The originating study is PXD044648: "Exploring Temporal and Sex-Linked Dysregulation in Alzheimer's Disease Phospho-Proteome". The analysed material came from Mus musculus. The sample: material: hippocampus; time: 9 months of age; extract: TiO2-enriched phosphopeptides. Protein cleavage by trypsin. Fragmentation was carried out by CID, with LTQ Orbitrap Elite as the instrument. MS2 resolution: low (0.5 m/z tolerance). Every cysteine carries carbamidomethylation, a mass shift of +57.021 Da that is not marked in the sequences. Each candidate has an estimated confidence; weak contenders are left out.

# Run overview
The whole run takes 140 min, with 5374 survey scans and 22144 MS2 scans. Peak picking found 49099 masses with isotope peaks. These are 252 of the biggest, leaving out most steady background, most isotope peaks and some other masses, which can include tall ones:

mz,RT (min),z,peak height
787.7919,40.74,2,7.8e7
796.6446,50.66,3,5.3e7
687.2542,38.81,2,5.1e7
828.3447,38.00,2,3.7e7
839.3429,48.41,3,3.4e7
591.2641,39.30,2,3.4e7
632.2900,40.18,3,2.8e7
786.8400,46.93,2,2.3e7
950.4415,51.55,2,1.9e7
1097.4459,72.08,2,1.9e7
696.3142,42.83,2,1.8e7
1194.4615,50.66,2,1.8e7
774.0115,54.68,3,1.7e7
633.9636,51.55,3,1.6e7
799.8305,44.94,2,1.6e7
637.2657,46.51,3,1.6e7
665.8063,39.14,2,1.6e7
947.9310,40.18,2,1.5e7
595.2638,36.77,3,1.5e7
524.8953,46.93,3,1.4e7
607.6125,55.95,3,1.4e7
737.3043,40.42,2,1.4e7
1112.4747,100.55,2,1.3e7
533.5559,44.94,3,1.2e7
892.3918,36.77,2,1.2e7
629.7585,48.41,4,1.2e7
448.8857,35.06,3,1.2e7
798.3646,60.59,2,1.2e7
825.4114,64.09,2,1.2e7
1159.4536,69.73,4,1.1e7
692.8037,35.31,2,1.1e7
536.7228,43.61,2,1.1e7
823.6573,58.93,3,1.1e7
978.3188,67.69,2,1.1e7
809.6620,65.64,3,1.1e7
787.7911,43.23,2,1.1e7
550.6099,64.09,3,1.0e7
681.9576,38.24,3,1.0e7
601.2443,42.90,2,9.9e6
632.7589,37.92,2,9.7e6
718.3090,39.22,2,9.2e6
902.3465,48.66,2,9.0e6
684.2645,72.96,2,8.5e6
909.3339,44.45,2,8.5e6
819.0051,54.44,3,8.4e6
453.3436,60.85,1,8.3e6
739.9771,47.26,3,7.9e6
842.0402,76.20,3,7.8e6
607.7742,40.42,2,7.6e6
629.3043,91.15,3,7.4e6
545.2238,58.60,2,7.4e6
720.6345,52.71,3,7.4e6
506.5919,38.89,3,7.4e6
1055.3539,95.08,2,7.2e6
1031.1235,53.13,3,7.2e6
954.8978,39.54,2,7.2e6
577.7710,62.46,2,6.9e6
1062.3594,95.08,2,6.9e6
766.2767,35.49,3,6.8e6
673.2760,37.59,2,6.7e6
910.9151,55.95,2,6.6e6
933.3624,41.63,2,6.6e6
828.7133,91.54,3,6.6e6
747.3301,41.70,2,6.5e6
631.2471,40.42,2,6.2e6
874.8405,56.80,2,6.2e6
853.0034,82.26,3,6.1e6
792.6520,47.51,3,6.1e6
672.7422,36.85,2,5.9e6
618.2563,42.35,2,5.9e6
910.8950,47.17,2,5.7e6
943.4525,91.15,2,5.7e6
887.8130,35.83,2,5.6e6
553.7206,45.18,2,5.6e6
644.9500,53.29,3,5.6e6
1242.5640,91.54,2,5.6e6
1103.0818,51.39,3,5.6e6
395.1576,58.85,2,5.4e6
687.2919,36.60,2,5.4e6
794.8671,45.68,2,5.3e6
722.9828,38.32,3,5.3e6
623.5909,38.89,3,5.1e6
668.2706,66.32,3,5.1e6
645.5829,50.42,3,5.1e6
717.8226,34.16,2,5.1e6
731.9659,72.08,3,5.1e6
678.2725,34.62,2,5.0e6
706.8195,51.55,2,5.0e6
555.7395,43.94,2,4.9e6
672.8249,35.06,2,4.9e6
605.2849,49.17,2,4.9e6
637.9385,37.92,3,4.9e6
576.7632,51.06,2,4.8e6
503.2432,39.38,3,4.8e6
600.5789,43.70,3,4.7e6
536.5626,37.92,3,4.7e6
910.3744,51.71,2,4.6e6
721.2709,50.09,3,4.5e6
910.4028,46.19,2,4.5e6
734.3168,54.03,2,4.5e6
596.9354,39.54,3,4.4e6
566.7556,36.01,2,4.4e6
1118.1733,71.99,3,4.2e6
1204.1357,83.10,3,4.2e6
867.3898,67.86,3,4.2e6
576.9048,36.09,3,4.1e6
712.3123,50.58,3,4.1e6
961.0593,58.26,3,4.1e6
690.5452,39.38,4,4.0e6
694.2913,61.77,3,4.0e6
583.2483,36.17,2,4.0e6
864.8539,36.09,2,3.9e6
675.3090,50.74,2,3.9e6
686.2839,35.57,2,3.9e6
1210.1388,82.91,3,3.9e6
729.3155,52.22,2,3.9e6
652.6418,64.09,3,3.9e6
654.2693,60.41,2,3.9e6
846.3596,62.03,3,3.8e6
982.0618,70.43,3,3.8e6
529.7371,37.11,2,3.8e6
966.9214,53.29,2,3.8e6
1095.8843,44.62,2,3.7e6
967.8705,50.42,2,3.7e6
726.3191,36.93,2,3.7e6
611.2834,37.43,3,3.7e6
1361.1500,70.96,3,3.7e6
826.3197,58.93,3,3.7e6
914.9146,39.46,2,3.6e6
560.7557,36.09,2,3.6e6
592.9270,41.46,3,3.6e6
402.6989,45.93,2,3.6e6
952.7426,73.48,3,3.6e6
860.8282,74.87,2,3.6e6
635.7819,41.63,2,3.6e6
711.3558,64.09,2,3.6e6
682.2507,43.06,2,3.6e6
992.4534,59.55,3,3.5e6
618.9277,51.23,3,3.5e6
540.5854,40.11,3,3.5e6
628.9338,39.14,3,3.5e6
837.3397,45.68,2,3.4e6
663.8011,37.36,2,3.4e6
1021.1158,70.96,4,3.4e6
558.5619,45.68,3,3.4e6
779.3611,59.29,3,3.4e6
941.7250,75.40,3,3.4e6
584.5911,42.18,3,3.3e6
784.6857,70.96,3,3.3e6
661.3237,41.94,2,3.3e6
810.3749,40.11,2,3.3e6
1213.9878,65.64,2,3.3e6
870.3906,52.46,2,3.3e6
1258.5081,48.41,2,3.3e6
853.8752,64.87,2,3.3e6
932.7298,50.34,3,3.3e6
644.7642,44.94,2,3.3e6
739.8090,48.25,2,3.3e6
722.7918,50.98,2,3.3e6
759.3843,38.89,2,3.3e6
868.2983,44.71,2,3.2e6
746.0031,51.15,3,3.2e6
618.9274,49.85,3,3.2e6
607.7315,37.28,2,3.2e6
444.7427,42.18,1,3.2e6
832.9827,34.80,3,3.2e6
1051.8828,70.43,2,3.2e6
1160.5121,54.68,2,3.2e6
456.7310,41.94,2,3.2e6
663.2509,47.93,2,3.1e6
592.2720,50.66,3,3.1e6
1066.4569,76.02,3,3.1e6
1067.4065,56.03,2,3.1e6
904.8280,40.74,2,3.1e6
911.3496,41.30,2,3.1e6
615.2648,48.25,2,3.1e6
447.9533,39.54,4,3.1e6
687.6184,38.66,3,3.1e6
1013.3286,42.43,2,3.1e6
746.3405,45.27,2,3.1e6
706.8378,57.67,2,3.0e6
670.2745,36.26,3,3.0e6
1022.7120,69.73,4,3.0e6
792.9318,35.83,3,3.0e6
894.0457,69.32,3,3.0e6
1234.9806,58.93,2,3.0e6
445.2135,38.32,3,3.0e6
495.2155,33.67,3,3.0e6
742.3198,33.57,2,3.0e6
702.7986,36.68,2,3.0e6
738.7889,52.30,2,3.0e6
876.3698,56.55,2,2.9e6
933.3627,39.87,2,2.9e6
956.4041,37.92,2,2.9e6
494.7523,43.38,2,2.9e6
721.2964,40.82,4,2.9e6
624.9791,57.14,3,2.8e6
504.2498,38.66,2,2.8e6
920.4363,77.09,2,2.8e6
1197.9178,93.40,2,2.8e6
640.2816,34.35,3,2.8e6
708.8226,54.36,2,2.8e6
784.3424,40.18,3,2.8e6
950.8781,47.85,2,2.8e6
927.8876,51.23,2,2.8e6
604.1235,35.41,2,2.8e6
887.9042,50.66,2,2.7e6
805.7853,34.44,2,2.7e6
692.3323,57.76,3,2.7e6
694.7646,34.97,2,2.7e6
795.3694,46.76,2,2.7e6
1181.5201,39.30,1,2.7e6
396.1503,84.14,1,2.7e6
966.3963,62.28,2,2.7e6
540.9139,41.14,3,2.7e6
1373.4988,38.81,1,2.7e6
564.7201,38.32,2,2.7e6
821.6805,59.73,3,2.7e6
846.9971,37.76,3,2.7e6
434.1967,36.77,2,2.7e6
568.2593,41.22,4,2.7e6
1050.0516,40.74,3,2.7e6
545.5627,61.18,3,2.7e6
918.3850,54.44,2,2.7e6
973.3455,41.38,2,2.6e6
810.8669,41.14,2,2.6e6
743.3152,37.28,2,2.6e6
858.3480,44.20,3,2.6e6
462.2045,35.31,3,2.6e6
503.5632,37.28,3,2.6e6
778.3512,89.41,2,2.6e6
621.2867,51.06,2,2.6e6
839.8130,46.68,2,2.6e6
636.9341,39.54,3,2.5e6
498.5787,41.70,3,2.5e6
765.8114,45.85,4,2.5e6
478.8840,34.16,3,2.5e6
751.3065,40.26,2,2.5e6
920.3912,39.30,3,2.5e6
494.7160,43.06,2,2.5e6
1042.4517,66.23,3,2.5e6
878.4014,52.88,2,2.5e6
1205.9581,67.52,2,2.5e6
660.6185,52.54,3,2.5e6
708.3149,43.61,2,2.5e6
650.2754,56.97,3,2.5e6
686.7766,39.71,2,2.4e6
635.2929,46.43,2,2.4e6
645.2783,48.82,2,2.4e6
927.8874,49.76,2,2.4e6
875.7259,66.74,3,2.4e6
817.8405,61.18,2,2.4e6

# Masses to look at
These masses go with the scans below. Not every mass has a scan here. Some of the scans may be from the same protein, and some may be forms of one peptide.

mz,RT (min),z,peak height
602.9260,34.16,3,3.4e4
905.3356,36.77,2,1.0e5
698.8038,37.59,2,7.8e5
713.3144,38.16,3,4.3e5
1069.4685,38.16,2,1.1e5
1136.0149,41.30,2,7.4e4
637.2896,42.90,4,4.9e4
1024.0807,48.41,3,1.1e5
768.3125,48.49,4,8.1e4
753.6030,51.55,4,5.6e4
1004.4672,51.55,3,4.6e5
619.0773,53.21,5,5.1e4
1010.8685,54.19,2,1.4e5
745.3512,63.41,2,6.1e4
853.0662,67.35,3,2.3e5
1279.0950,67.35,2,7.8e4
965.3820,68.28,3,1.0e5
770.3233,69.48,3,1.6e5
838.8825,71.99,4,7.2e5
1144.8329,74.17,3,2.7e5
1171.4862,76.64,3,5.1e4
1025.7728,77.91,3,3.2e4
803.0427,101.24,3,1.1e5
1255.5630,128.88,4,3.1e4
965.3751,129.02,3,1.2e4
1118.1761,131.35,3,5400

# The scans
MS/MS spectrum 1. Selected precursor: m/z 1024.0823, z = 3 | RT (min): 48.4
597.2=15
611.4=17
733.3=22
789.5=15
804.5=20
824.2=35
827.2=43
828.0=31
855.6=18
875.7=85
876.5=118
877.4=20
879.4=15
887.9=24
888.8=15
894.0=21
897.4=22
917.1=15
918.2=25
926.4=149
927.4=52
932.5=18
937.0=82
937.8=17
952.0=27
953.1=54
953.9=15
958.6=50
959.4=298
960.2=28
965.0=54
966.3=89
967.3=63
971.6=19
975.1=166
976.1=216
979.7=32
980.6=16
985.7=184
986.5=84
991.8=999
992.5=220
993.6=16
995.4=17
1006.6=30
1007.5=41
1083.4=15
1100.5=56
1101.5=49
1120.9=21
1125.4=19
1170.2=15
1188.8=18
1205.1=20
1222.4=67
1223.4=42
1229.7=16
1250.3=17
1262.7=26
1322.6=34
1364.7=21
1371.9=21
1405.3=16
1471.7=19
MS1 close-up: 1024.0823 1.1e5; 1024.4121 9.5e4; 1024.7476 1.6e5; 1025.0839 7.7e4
Ions assigned: y7 733.3, y8 +A 804.5, y11 +PQA 1100.5, y16(2+) 875.7, y17(2+) +T[+79.9663] 966.3, b8 824.2, b9 +E 953.1, b23(2+) 1262.7, y25-H3PO4(2+) 1322.6, b12-H3PO4 1222.4, b17-H3PO4(2+) 937.0, b21-H3PO4(2+) 1120.9, b17(2+) or b18-H3PO4(2+) 985.7, precursor-H3PO4(3+) 991.8, y11+i 1101.5, b12-H3PO4+i 1223.4
Suggested sequence: KAEGAGT[+79.9663]EEEGT[+79.9663]PKES[+79.9663]EPQAAADATEVK [0.85]; else another sequence or form [0.15]

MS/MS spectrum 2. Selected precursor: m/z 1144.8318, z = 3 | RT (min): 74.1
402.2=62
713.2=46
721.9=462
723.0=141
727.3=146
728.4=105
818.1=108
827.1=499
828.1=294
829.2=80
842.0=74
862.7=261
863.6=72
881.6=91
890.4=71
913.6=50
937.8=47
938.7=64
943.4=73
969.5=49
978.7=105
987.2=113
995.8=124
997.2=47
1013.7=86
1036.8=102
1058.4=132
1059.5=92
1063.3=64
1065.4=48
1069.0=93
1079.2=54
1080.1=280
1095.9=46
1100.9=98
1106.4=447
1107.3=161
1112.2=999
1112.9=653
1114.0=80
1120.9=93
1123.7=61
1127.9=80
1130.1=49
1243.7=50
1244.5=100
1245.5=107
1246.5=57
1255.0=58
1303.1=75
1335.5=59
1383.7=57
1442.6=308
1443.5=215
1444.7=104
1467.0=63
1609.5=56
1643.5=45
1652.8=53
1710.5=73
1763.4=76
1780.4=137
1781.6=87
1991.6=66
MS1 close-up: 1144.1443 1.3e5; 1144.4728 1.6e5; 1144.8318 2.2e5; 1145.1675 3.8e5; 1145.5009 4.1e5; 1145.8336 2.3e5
Ions assigned: y3 +LNR 402.2, y6 +PEV 727.3, y8 +DT 943.4, y9 +D 1058.4, y11 +SV 1244.5, y13 +PT 1442.6, y13(2+) 721.9, y15 +PL 1652.8, y15(2+) 827.1, y16(2+) +A 862.7, y25(2+) 1383.7, y29(3+) 1069.0, b16 1780.4, b23(2+) 1245.5, b24(2+) +D 1303.1, b10-H3PO4 987.2, b16-NH3 1763.4, b16-H3PO4(2+) 842.0, b16-H2O(2+) 881.6, b17-H3PO4(2+) 890.4, b18(2+) or b19-H3PO4(2+) 995.8, precursor-H3PO4(3+) 1112.2, y9+i 1059.5, y13+i 1443.5, b16+i 1781.6
Suggested sequence: LDGET[+79.9663]ASDSES[+79.9663]RAETAPLPTSVDDTPEVLNR [0.20]; else LDGET[+79.9663]ASDS[+79.9663]ESRAETAPLPTSVDDTPEVLNR [0.20]; else LDGET[+79.9663]AS[+79.9663]DSESRAETAPLPTSVDDTPEVLNR [0.15]; else LDGETAS[+79.9663]DSES[+79.9663]RAETAPLPTSVDDTPEVLNR [0.15]; else another sequence or form [0.30]
The doubt is over which residue is modified.

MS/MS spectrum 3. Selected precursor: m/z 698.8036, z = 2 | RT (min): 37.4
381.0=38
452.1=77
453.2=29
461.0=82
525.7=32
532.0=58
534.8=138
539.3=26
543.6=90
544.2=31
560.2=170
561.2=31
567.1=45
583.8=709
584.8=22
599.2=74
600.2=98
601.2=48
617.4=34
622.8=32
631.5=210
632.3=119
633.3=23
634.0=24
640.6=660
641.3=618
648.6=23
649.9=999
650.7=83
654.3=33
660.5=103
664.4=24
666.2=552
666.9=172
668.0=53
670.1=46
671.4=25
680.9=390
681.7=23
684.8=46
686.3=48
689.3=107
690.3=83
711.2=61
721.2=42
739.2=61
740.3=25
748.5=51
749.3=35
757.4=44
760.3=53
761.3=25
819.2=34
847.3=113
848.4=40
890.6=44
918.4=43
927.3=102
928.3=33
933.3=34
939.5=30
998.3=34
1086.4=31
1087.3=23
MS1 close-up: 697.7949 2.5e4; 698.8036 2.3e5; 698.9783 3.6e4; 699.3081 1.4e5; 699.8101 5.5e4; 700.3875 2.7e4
Ions assigned: y6 560.2, y7 +A 631.5, y8 +E 760.3, y9 +S 847.3, y10 +A 918.4, y12 +PA 1086.4, y12(2+) 543.6, y12-H2O(2+) 534.8, b4-H3PO4 381.0, b4-H2O 461.0, b5-H3PO4 452.1, b5-H2O 532.0, b6-H3PO4 539.3, b8-H3PO4 739.2, b8-H2O 819.2, precursor-H3PO4(2+) 649.9, b5-H3PO4+i 453.2, y6+i 561.2, b8-H3PO4+i 740.3, y8+i 761.3, y9+i 848.4, y12+i 1087.3
Suggested sequence: ET[+79.9663]PAASEAPSSAAK [0.55]; else ETPAAS[+79.9663]EAPSSAAK [0.20]; else ETPAASEAPSS[+79.9663]AAK [0.15]; else ETPAASEAPS[+79.9663]SAAK [0.10]
The doubt is over which residue is modified.

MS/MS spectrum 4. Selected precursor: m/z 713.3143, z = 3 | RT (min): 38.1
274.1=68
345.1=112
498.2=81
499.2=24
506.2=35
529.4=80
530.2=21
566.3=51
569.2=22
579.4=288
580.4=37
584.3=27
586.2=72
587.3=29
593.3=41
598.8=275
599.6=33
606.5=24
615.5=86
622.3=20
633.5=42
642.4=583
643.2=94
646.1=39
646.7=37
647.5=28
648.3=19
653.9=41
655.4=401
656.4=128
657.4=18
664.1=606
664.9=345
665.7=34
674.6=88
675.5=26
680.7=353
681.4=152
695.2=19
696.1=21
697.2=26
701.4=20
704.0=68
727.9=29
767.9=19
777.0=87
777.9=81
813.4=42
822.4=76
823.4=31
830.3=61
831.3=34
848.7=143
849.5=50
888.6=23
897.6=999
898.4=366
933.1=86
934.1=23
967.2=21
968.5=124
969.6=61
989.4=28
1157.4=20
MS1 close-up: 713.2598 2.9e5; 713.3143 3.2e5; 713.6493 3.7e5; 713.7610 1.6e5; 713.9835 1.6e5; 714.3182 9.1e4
Ions assigned: y6 586.2, y12(2+) 633.5, y16(2+) 813.4, y18(2+) +PA 897.6, y18(3+) 598.8, y19(2+) +A 933.1, y20(2+) +A 968.5, b3 +SDA 274.1, b4 +A 345.1, b13(2+) 593.3, b16(2+) +S[+79.9663]AE 777.0, b16-H3PO4(2+) 727.9, y18-H3PO4(2+) or y17(2+) 848.7, precursor-H3PO4(3+) 680.7, y6+i 587.3
Suggested sequence: SDAAPAASDSKPSS[+79.9663]AEPAPSSK [0.30]; else SDAAPAAS[+79.9663]DSKPSSAEPAPSSK [0.25]; else SDAAPAASDS[+79.9663]KPSSAEPAPSSK [0.15]; else SDAAPAASDSKPS[+79.9663]SAEPAPSSK [0.05]; else another sequence or form [0.25]
The doubt is over which residue is modified.

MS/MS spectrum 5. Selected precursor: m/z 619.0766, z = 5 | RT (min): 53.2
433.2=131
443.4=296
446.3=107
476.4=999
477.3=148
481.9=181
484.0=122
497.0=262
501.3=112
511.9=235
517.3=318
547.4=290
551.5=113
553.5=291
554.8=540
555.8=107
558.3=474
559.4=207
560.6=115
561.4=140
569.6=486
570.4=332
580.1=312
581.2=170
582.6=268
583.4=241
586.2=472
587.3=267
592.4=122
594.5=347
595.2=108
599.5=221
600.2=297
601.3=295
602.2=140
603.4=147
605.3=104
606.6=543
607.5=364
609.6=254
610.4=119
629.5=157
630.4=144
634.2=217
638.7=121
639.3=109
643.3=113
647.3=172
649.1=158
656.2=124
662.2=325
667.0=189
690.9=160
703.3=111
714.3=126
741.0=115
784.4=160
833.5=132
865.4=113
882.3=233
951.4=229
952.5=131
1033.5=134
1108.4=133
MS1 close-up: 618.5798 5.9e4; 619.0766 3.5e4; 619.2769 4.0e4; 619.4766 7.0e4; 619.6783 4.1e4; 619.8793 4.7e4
Ions assigned: y5 501.3, y6 +G 558.3, y7 +A 629.5, y11 951.4, y11(2+) 476.4, b8 882.3, b10 +PE 1108.4, b7-H3PO4 656.2, b8-H3PO4 784.4, precursor-H3PO4(5+) 599.5, y6+i 559.4, y11+i 952.5
Suggested sequence: S[+79.9663]EGAAEEQPEPAPAPEQEAAAPGPAAGGEAPK [0.90]

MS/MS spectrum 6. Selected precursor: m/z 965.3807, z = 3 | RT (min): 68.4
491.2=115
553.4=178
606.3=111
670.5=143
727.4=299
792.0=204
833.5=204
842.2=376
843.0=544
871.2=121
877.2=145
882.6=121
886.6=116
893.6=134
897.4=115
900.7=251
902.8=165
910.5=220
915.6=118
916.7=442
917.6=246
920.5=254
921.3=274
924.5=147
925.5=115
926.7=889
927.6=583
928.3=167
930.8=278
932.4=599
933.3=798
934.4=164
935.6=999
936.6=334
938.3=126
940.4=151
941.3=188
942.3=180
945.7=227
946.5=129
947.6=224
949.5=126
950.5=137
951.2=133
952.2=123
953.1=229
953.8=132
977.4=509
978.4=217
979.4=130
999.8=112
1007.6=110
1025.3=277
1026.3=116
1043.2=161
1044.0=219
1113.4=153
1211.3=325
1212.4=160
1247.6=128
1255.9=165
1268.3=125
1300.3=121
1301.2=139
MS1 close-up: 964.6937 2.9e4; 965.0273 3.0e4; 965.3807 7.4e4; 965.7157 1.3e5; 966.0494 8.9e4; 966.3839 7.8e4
Ions assigned: y5 491.2, y6 +D 606.3, y9 +GQE 920.5, y10 +G 977.4, y11(2+) +Q 553.4, y13(2+) +SF 670.5, y14(2+) +N 727.4, y15(2+) +E 792.0, y16(2+) +T 842.2, y17(2+) +W 935.6, y18(2+) +E 999.8, y22(2+) 1255.9, b9 1025.3, b10 +W 1211.3, b10-H3PO4 1113.4, b16-H3PO4(2+) 910.5, b24-H3PO4(2+) 1268.3, precursor-H3PO4(3+) 932.4, y10+i 978.4, b9+i 1026.3, b10+i 1212.4
Suggested sequence: AVNVS[+79.9663]EESEWTENSFQGGQEDGGDDK [0.80]; else AVNVSEES[+79.9663]EWTENSFQGGQEDGGDDK [0.20]
The doubt is over which residue is modified.

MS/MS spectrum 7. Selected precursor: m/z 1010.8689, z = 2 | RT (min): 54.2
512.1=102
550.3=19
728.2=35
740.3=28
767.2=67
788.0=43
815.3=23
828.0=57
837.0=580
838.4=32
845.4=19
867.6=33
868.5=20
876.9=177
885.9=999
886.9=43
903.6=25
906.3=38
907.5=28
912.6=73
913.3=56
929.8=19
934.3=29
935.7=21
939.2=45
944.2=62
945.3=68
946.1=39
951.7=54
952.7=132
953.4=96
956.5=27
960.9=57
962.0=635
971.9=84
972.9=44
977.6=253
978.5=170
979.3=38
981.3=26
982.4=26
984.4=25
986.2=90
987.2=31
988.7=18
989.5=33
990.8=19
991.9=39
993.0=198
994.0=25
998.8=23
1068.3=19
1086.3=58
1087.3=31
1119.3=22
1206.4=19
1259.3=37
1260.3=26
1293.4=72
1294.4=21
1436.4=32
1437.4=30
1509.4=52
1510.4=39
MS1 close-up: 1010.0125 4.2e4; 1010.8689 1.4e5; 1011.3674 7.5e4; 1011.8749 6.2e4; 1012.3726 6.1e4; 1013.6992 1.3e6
Ions assigned: y4 512.1, y6 +LD 740.3, y9 +DS[+79.9663]P 1119.3, y11 +SS 1293.4, y15(2+) 885.9, b6 728.2, b7 +S 815.3, b13 1509.4, y8-H3PO4 906.3, y8-H2O 986.2, y12-NH3 1436.4, y15-H2O(2+) 876.9, b10-H3PO4 1086.3, precursor-H3PO4(2+) 962.0, y8-H3PO4+i 907.5, b10-H3PO4+i 1087.3, y11+i 1294.4, y12-NH3+i 1437.4, b13+i 1510.4
Suggested sequence: YSPGYCSSDS[+79.9663]PLDS[+79.9663]PTK [0.80]; else YSPGYCSSDS[+79.9663]PLDSPT[+79.9663]K [0.10]; else YSPGYCSS[+79.9663]DSPLDS[+79.9663]PTK [0.05]
The doubt is over which residue is modified.

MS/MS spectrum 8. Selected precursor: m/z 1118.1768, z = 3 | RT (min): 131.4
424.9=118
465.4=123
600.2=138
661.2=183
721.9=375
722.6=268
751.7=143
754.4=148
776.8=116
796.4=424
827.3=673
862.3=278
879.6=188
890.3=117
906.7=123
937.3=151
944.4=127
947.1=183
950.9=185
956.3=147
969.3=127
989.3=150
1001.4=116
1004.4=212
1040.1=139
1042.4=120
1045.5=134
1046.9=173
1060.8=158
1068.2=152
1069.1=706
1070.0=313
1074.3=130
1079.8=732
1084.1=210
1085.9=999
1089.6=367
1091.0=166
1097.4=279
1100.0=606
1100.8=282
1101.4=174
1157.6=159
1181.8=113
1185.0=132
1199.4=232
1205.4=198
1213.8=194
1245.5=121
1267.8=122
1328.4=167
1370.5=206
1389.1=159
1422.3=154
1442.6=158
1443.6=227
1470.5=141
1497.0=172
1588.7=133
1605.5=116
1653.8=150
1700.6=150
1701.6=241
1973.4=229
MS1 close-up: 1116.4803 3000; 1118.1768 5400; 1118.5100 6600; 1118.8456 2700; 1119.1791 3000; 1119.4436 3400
Ions assigned: y10 1157.6, y13 +PTS 1442.6, y15(2+) +PL 827.3, y16(2+) +A 862.3, y20(2+) 1091.0, y22(2+) +ES 1199.4, y29(3+) 1042.4, b7 754.4, b9 +DS 956.3, b12 +ESR 1328.4, b16 1700.6, b23(2+) 1205.4, y26-H3PO4(2+) 1370.5, b18-H2O(2+) 947.1, b21-H2O(2+) 1089.6, y13(2+) or y20-H2O(3+) 721.9, b17-H2O(2+) or y25-H3PO4(3+) 890.3, precursor-H3PO4(3+) 1085.9
Suggested sequence: LDGETAS[+79.9663]DSESRAETAPLPTSVDDTPEVLNR [0.45]; else LDGET[+79.9663]ASDSESRAETAPLPTSVDDTPEVLNR [0.20]; else LDGETASDS[+79.9663]ESRAETAPLPTSVDDTPEVLNR [0.15]; else LDGETASDSES[+79.9663]RAETAPLPTSVDDTPEVLNR [0.05]
The doubt is over which residue is modified.

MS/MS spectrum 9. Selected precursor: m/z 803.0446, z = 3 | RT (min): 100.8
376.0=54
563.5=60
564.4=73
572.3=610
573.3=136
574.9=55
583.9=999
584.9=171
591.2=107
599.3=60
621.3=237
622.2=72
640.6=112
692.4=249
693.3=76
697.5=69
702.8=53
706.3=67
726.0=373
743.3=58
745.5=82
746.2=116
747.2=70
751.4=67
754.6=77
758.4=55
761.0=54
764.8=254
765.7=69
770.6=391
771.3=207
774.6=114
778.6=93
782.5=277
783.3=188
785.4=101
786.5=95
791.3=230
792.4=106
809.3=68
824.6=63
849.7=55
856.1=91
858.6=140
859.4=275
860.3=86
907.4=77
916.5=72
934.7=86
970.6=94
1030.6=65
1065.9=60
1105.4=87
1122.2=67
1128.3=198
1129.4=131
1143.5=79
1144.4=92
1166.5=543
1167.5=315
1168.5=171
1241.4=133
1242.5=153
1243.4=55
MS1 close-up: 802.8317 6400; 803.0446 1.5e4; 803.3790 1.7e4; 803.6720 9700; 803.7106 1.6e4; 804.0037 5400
Ions assigned: y5 591.2, y7 +VT 791.3, y10 +PYD 1166.5, y10(2+) 583.9, y11(2+) +L 640.6, y12(2+) +N 697.5, y13(2+) +G 726.0, y14(2+) +L 782.5, y15(2+) +F 856.1, b10 1128.3, b11 +L 1241.4, b13(2+) +PY 751.4, b15(2+) +DV 858.6, y10-H2O(2+) 574.9, b6-H3PO4 599.3, b7-H3PO4 746.2, b10-H3PO4 1030.6, b11-H3PO4 1143.5, b11-H3PO4(2+) 572.3, b11(2+) or b12-H3PO4(2+) 621.3, precursor-H3PO4(3+) 770.6, b7-H3PO4+i 747.2, y7+i 792.4, b10+i 1129.4, y10+i 1167.5
Suggested sequence: S[+79.9663]PPYTAFLGNLPYDVTEDSIK [0.80]; else SPPYT[+79.9663]AFLGNLPYDVTEDSIK [0.05]
The doubt is over which residue is modified.

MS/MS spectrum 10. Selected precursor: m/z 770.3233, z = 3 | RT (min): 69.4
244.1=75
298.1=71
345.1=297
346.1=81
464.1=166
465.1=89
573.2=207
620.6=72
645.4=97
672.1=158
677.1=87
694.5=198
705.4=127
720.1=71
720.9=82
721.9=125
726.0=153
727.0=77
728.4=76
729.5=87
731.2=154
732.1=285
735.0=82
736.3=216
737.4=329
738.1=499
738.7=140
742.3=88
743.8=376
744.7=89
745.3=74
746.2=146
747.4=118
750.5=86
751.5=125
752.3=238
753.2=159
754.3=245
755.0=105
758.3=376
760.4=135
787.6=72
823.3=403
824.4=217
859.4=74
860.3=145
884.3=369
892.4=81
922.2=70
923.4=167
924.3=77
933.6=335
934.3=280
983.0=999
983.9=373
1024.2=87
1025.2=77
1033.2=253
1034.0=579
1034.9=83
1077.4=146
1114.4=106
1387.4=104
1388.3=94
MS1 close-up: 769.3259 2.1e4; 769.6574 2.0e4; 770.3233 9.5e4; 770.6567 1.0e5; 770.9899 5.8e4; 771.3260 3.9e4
Ions assigned: nothing assigned
Suggested sequence: unidentified

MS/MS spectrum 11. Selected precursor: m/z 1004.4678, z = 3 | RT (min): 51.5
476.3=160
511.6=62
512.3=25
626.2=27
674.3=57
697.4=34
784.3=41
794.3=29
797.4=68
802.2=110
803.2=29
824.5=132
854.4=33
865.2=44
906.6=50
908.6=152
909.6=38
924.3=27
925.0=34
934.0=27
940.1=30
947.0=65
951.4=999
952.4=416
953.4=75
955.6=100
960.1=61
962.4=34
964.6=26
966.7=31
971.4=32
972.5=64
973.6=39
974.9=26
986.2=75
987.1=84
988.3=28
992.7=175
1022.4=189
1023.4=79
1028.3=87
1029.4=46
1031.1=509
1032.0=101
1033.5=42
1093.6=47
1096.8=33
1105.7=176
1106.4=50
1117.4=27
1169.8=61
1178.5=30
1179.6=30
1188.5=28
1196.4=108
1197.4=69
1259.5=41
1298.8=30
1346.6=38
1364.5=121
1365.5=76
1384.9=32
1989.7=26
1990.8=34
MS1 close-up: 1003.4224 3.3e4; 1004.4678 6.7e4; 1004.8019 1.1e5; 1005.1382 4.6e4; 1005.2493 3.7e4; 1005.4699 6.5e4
Against scan 5, this peptide measures about 79.97 Da lighter. Recurring here: that scan's y11 and y11(2+). Moved by the same mass: that scan's b8 to 802.2, b10 to 1028.3.
Ions assigned: y9 797.4, y10 +G 854.4, y11 +P 951.4, y11(2+) 476.3, y12 +A 1022.4, y12(2+) 511.6, y13 +A 1093.6, y18(2+) 824.5, y20(2+) +PA 908.6, y22(2+) +PA 992.7, y24(2+) +PE 1105.7, y25(2+) +Q 1169.8, y27(2+) +EE 1298.8, b7 674.3, b8 +Q 802.2, b10 +PE 1028.3, b12 +PA 1196.4, b14 +PA 1364.5, b18(2+) 924.3, b20 +AA 1989.7, b21(2+) +A 1031.1, b8-H2O 784.3, b12-H2O 1178.5, b14-H2O 1346.6, b8+i 803.2, y11+i 952.4, y12+i 1023.4, b10+i 1029.4, b12+i 1197.4, b14+i 1365.5, b20+i 1990.8
Suggested sequence: SEGAAEEQPEPAPAPEQEAAAPGPAAGGEAPK [0.90]

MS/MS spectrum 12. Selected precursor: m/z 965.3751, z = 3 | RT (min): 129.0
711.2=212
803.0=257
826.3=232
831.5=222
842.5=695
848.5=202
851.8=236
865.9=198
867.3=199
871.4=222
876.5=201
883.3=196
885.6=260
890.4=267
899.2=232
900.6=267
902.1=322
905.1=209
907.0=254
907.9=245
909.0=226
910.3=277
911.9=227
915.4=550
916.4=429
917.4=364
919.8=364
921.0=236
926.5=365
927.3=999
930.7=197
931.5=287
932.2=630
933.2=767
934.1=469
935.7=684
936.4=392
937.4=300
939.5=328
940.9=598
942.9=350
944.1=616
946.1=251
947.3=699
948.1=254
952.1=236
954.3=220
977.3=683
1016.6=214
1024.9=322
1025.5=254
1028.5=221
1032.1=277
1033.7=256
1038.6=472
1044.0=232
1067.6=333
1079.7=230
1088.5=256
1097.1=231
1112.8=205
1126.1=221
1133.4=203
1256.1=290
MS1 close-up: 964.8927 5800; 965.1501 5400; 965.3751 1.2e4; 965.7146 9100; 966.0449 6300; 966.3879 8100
Ions assigned: y10 977.3, y16(2+) 842.5, y17(2+) +W 935.7, y22(2+) 1256.1, b9 1025.5, b18(2+) 1016.6, b7-H3PO4 711.2, precursor-H3PO4(3+) 933.2
Suggested sequence: AVNVS[+79.9663]EESEWTENSFQGGQEDGGDDK [0.35]; else AVNVSEES[+79.9663]EWTENSFQGGQEDGGDDK [0.20]; else another sequence or form [0.45]
The doubt is over which residue is modified.

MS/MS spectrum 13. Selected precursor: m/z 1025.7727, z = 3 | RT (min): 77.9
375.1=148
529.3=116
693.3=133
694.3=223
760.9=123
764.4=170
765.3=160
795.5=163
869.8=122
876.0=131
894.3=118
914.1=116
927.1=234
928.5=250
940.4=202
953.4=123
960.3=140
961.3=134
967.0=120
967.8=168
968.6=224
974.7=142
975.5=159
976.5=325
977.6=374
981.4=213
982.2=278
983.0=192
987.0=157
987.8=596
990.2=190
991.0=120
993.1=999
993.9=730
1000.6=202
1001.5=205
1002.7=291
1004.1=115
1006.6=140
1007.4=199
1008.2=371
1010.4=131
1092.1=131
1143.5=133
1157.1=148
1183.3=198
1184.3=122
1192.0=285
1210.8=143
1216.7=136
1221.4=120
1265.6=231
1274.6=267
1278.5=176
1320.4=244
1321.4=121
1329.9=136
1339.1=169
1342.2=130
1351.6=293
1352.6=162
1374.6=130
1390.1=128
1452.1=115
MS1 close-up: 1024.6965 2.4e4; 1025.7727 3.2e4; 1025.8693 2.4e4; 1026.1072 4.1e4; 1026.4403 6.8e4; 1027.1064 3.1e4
Ions assigned: y3 +AER 375.1, y6 +NGF 693.3, y7 +A 764.4, b5 529.3, b10 940.4, b22(2+) 1092.1, b24(2+) +EA 1192.0, y17-H3PO4(2+) 876.0, b27-H2O(2+) 1342.2, b20-H2O(2+) or y18(2+) 982.2, precursor-H3PO4(3+) 993.1
Suggested sequence: ESLAQGPDAATADELSS[+79.9663]LGSDSEANGFAER [0.25]; else ESLAQGPDAATADELS[+79.9663]SLGSDSEANGFAER [0.25]; else ESLAQGPDAATADELSSLGS[+79.9663]DSEANGFAER [0.15]; else ESLAQGPDAATADELSSLGSDS[+79.9663]EANGFAER [0.10]; else another sequence or form [0.25]
The doubt is over which residue is modified.

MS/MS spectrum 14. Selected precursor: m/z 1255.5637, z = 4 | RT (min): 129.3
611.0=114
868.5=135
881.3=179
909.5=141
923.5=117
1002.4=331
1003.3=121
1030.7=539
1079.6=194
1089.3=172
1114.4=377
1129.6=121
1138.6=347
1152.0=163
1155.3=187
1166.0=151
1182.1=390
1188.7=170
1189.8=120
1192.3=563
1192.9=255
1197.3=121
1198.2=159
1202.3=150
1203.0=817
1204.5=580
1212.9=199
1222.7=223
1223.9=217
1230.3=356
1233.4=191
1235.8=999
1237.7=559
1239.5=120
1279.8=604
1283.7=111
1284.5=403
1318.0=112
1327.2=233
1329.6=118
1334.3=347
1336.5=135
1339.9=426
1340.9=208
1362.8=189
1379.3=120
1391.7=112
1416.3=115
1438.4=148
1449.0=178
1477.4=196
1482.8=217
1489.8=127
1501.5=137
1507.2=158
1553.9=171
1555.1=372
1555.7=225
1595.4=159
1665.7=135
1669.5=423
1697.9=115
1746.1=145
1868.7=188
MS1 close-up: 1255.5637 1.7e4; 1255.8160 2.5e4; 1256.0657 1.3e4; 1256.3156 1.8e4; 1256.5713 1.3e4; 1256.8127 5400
Ions assigned: nothing assigned
Suggested sequence: no reliable match

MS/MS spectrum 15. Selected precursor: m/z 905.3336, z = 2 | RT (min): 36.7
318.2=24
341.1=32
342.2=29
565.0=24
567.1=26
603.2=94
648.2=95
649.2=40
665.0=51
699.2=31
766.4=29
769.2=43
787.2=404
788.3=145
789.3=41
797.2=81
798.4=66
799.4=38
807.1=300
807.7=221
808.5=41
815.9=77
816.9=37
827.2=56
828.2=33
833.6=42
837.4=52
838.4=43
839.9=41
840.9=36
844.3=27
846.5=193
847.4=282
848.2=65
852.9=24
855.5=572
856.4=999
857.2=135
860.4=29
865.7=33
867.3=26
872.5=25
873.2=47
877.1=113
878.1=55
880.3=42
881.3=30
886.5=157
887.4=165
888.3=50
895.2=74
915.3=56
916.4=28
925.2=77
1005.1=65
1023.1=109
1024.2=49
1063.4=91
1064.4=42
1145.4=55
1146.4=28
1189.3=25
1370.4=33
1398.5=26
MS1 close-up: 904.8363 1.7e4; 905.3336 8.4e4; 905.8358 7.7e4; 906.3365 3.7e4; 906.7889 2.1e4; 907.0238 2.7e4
Ions assigned: y4 318.2, y7 +PTS 603.2, y9 +PS 787.2, y10 +Q 915.3, y12 +TE 1145.4, b5 665.0, b7 +TE 895.2, b8 +Q 1023.1, y9-H2O 769.2, b5-H3PO4 567.1, b7-H3PO4 797.2, b7-H2O 877.1, b8-H3PO4 925.2, b8-H2O 1005.1, b10-H2O 1189.3, precursor-H3PO4(2+) 856.4, y9+i 788.3, y10+i 916.4, b8+i 1024.2, y12+i 1146.4
Suggested sequence: S[+79.9663]QS[+79.9663]SDTEQPSPTSGGGK [0.35]; else S[+79.9663]QSS[+79.9663]DTEQPSPTSGGGK [0.35]; else SQS[+79.9663]S[+79.9663]DTEQPSPTSGGGK [0.15]
The doubt is over which residue is modified.

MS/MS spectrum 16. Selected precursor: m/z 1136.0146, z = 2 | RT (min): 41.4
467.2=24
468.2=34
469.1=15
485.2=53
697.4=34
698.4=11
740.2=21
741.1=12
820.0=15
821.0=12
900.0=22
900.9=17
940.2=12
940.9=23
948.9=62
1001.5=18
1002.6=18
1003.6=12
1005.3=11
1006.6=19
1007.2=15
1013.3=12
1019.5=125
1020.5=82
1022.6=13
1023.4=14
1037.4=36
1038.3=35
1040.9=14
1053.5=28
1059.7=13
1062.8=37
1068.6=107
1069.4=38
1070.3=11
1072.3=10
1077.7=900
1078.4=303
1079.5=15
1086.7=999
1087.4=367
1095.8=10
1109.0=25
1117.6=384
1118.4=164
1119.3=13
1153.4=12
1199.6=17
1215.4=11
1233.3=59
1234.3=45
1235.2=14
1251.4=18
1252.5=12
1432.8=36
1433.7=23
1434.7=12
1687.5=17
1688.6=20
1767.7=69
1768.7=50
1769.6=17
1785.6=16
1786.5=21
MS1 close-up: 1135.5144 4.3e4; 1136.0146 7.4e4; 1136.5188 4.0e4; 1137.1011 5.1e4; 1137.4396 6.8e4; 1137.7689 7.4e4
Ions assigned: y4 485.2, y6 +PD 697.4, y9 +PPK 1019.5, y13 1432.8, y16(2+) +CHS[+79.9663] 948.9, y4-H2O 467.2, y4-NH3 468.2, y16-H3PO4(2+) 900.0, b6-H3PO4 740.2, b10-H3PO4 1153.4, b10-H2O 1233.3, b15-H2O 1767.7, precursor-H3PO4(2+) 1086.7, y6+i 698.4, b6-H3PO4+i 741.1, y9+i 1020.5, y13+i 1433.7
Suggested sequence: EEDCHS[+79.9663]PTSKPPKPDQPLK with an M+1 precursor [0.80]; else another sequence or form [0.20]

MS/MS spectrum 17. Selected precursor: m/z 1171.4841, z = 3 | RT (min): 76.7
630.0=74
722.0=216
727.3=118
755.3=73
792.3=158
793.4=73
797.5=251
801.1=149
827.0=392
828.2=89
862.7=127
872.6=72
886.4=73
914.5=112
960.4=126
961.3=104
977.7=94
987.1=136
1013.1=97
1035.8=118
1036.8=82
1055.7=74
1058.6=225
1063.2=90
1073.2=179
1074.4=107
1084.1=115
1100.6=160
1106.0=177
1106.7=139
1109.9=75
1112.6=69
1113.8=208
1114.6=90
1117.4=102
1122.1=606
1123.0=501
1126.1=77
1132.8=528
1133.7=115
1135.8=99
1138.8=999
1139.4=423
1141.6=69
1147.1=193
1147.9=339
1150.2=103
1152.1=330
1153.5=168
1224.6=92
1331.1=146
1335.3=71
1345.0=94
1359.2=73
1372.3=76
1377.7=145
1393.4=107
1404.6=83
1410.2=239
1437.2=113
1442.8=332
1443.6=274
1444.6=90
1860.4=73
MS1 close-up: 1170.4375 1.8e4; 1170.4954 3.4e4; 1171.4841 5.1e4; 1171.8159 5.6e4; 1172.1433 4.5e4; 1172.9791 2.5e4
Ions assigned: y6 727.3, y9 +DDT 1058.6, y13 1442.8, y15(2+) +PL 827.0, y16(2+) +A 862.7, y18(2+) +ET 977.7, y19(2+) +A 1013.1, b16 1860.4, y24-H3PO4(2+) 1331.1, y26-H3PO4(2+) 1410.2, b15-H2O(2+) 886.4, b18-H3PO4(2+) 987.1, b25-H3PO4(2+) 1345.0, y13(2+) or y20-H2O(3+) 722.0, b18(2+) or b19-H3PO4(2+) 1035.8, b26-H3PO4(2+) or b25(2+) 1393.4, precursor-H3PO4(3+) 1138.8, y13+i 1443.6
Suggested sequence: LDGET[+79.9663]ASDS[+79.9663]ES[+79.9663]RAETAPLPTSVDDTPEVLNR [0.25]; else LDGET[+79.9663]AS[+79.9663]DS[+79.9663]ESRAETAPLPTSVDDTPEVLNR [0.20]; else LDGETAS[+79.9663]DS[+79.9663]ES[+79.9663]RAETAPLPTSVDDTPEVLNR [0.10]; else LDGET[+79.9663]AS[+79.9663]DSES[+79.9663]RAETAPLPTSVDDTPEVLNR [0.05]; else another sequence or form [0.40]
The doubt is over which residue is modified.

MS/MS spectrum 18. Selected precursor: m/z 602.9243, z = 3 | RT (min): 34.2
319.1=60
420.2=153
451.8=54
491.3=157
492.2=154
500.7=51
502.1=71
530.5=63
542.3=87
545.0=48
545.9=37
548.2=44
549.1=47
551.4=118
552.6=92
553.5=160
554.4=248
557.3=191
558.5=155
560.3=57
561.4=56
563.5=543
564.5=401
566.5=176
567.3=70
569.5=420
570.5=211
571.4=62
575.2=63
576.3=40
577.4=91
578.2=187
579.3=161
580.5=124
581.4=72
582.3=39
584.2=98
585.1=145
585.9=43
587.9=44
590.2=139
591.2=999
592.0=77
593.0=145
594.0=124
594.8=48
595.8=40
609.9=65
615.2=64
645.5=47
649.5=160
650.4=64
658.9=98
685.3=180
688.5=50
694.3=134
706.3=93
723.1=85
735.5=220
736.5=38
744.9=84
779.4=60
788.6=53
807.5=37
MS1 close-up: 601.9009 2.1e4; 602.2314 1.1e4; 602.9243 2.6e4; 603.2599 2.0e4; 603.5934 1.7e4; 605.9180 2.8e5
Ions assigned: y3 +SGR 319.1, y4 +T 420.2, y5 +A 491.3, y6 +S 578.2, y8 +GA 706.3, y9 +T 807.5, b10(2+) 551.4, b12(2+) +GA 615.2, b13(2+) +S 658.9, b15(2+) +AT 744.9, b9-H3PO4(2+) 451.8, b10-H3PO4(2+) 502.1, b10-H2O(2+) 542.3, b12-H3PO4(2+) 566.5, b13-H3PO4(2+) 609.9, b14-H3PO4(2+) 645.5, b14(2+) or y14-H2O(2+) 694.3
Suggested sequence: SRTGSES[+79.9663]SQTGASATSGR [0.30]; else SRTGS[+79.9663]ESSQTGASATSGR [0.25]; else S[+79.9663]RTGSESSQTGASATSGR [0.20]; else SRTGSESS[+79.9663]QTGASATSGR [0.10]
The doubt is over which residue is modified.

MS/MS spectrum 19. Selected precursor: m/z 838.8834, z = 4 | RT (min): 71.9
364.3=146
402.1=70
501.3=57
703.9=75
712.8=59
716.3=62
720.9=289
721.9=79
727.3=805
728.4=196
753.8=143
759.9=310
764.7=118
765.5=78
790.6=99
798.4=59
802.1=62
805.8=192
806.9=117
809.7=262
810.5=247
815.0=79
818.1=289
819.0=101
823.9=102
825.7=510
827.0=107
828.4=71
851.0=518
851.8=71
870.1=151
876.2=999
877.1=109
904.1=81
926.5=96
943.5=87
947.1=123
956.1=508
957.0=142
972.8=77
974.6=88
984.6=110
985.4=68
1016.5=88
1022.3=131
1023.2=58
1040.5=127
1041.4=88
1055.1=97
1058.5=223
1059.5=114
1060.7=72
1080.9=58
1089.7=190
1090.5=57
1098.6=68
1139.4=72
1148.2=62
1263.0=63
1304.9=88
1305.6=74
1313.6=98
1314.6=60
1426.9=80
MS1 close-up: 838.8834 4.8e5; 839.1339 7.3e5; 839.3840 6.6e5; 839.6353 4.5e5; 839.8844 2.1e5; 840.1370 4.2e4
Ions assigned: y3 +LNR 402.1, y4 +V 501.3, y6 +PE 727.3, y6(2+) 364.3, y7 +T 828.4, y8 +D 943.5, y9 +D 1058.5, y15(2+) 827.0, b9 876.2, b14(2+) 764.7, b16(2+) +TA 851.0, b18(2+) +PL 956.1, b20(2+) +PT 1055.1, b22(2+) +SV 1148.2, b24(2+) +DD 1263.0, b25(2+) +T 1313.6, y8-NH3 926.5, y9-H2O 1040.5, y17-H2O(2+) 904.1, b16-H3PO4(2+) 802.1, b27(2+) or b28-H3PO4(2+) 1426.9, y6+i 728.4, b9+i 877.1, y9-H2O+i 1041.4, y9+i 1059.5
Suggested sequence: LDGETASDSES[+79.9663]RAETAPLPTSVDDTPEVLNR [0.35]; else LDGETAS[+79.9663]DSESRAETAPLPTSVDDTPEVLNR [0.25]; else LDGET[+79.9663]ASDSESRAETAPLPTSVDDTPEVLNR [0.15]; else LDGETASDS[+79.9663]ESRAETAPLPTSVDDTPEVLNR [0.15]
The doubt is over which residue is modified.

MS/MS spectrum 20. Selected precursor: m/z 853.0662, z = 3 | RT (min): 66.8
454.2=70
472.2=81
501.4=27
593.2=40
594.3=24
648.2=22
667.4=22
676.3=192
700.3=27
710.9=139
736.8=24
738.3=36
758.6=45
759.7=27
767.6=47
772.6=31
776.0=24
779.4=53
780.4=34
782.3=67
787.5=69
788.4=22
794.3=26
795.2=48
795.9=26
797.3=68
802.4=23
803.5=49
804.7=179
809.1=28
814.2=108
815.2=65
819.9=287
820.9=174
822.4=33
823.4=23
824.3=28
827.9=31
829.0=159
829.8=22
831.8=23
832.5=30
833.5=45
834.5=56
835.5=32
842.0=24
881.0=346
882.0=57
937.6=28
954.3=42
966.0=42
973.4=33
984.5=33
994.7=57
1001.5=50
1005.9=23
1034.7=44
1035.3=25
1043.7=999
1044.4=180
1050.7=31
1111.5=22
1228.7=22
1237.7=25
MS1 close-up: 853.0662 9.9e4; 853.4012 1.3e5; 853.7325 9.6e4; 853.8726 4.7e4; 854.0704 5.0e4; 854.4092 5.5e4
Ions assigned: y8 833.5, y10 +PA 1001.5, y17(2+) 881.0, y20(2+) +PDL 1043.7, b5 472.2, b8 +PDL 797.3, b5-H2O 454.2, b17-H3PO4(2+) 814.2
Suggested sequence: AAETVPDLPS[+79.9663]PPTEAPAPASNTSTR [0.90]

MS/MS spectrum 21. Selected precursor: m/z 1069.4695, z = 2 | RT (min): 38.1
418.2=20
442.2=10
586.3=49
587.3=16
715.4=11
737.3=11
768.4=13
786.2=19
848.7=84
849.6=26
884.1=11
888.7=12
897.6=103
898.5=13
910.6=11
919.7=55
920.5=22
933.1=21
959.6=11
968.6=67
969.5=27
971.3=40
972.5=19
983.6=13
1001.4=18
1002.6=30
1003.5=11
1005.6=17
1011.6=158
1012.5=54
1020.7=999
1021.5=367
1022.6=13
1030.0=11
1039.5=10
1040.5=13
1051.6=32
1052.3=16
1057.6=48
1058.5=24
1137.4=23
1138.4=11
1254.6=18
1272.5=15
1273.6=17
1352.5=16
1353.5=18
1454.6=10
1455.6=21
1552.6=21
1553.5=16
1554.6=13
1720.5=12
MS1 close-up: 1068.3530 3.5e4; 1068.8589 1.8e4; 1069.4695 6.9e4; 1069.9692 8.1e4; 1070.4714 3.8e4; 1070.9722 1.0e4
Ions assigned: y4 418.2, y6 +PA 586.3, y11 1137.4, y18(2+) 897.6, y19(2+) +A 933.1, y20(2+) +A 968.6, b11 1001.4, b16 1552.6, y11-H3PO4 1039.5, y20-H3PO4(2+) 919.7, b16-H3PO4 1454.6, y18-H3PO4(2+) or y17(2+) 848.7, precursor-H3PO4(2+) 1020.7, y6+i 587.3, y11+i 1138.4, b16+i 1553.5
Suggested sequence: SDAAPAASDSKPSS[+79.9663]AEPAPSSK [0.40]; else SDAAPAASDSKPS[+79.9663]SAEPAPSSK [0.30]; else SDAAPAAS[+79.9663]DSKPSSAEPAPSSK [0.25]
The doubt is over which residue is modified.

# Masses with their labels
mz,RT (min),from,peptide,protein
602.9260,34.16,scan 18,SRTGSES[+79.9663]SQTGASATSGR (site uncertain),Eif4b
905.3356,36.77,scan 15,S[+79.9663]QS[+79.9663]SDTEQPSPTSGGGK (site uncertain),Eif4b
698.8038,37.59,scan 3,ET[+79.9663]PAASEAPSSAAK (site uncertain),Basp1
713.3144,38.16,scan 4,SDAAPAASDSKPSS[+79.9663]AEPAPSSK (only a guess),"Basp1, if the peptide is right"
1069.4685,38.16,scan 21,SDAAPAASDSKPSS[+79.9663]AEPAPSSK (site uncertain),Basp1
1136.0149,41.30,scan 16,EEDCHS[+79.9663]PTSKPPKPDQPLK with an M+1 precursor (uncertain),"Eif4b, if the peptide is right"
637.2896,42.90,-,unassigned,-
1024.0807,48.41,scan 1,KAEGAGT[+79.9663]EEEGT[+79.9663]PKES[+79.9663]EPQAAADATEVK,Basp1
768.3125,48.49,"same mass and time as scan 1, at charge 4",KAEGAGT[+79.9663]EEEGT[+79.9663]PKES[+79.9663]EPQAAADATEVK,Basp1
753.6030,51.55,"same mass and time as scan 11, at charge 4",SEGAAEEQPEPAPAPEQEAAAPGPAAGGEAPK,Basp1
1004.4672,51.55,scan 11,SEGAAEEQPEPAPAPEQEAAAPGPAAGGEAPK,Basp1
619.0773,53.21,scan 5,S[+79.9663]EGAAEEQPEPAPAPEQEAAAPGPAAGGEAPK,Basp1
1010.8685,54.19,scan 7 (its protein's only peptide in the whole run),YSPGYCSSDS[+79.9663]PLDS[+79.9663]PTK (site uncertain),Daglb (rests on one peptide)
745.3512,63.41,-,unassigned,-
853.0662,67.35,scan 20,AAETVPDLPS[+79.9663]PPTEAPAPASNTSTR,Tom1l2
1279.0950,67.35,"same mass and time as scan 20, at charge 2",AAETVPDLPS[+79.9663]PPTEAPAPASNTSTR,Tom1l2
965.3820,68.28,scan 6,AVNVS[+79.9663]EESEWTENSFQGGQEDGGDDK (site uncertain),Ppm1e
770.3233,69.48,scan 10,unassigned,-
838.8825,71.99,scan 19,LDGETASDSES[+79.9663]RAETAPLPTSVDDTPEVLNR (site uncertain),Cds2
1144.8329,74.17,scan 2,LDGET[+79.9663]ASDSES[+79.9663]RAETAPLPTSVDDTPEVLNR (only a guess),"Cds2, if the peptide is right"
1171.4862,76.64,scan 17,LDGET[+79.9663]ASDS[+79.9663]ES[+79.9663]RAETAPLPTSVDDTPEVLNR (only a guess),"Cds2, if the peptide is right"
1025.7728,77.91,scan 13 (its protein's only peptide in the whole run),ESLAQGPDAATADELSS[+79.9663]LGSDSEANGFAER (only a guess),"Tbc1d10a, if the peptide is right (rests on one peptide)"
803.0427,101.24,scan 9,S[+79.9663]PPYTAFLGNLPYDVTEDSIK (site uncertain),Eif4b
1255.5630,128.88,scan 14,unassigned,-
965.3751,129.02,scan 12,AVNVS[+79.9663]EESEWTENSFQGGQEDGGDDK (only a guess),"Ppm1e, if the peptide is right"
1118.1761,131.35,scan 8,LDGETAS[+79.9663]DSESRAETAPLPTSVDDTPEVLNR (site uncertain),Cds2

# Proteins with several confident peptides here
- Scans 1, 3, 5, 11 and 21: 4 peptides of Brain acid soluble protein 1 (Basp1, Q91XV3). These scans cover residues 25-52, 92-123 and 160-195 of its 226 residues. Scan 4 may belong here too.
- Scans 9, 15 and 18: 3 peptides of Eukaryotic translation initiation factor 4B (Eif4b, Q8BGD9). These scans cover residues 93-113, 418-435 and 495-511 of its 611 residues. Scan 16 may belong here too.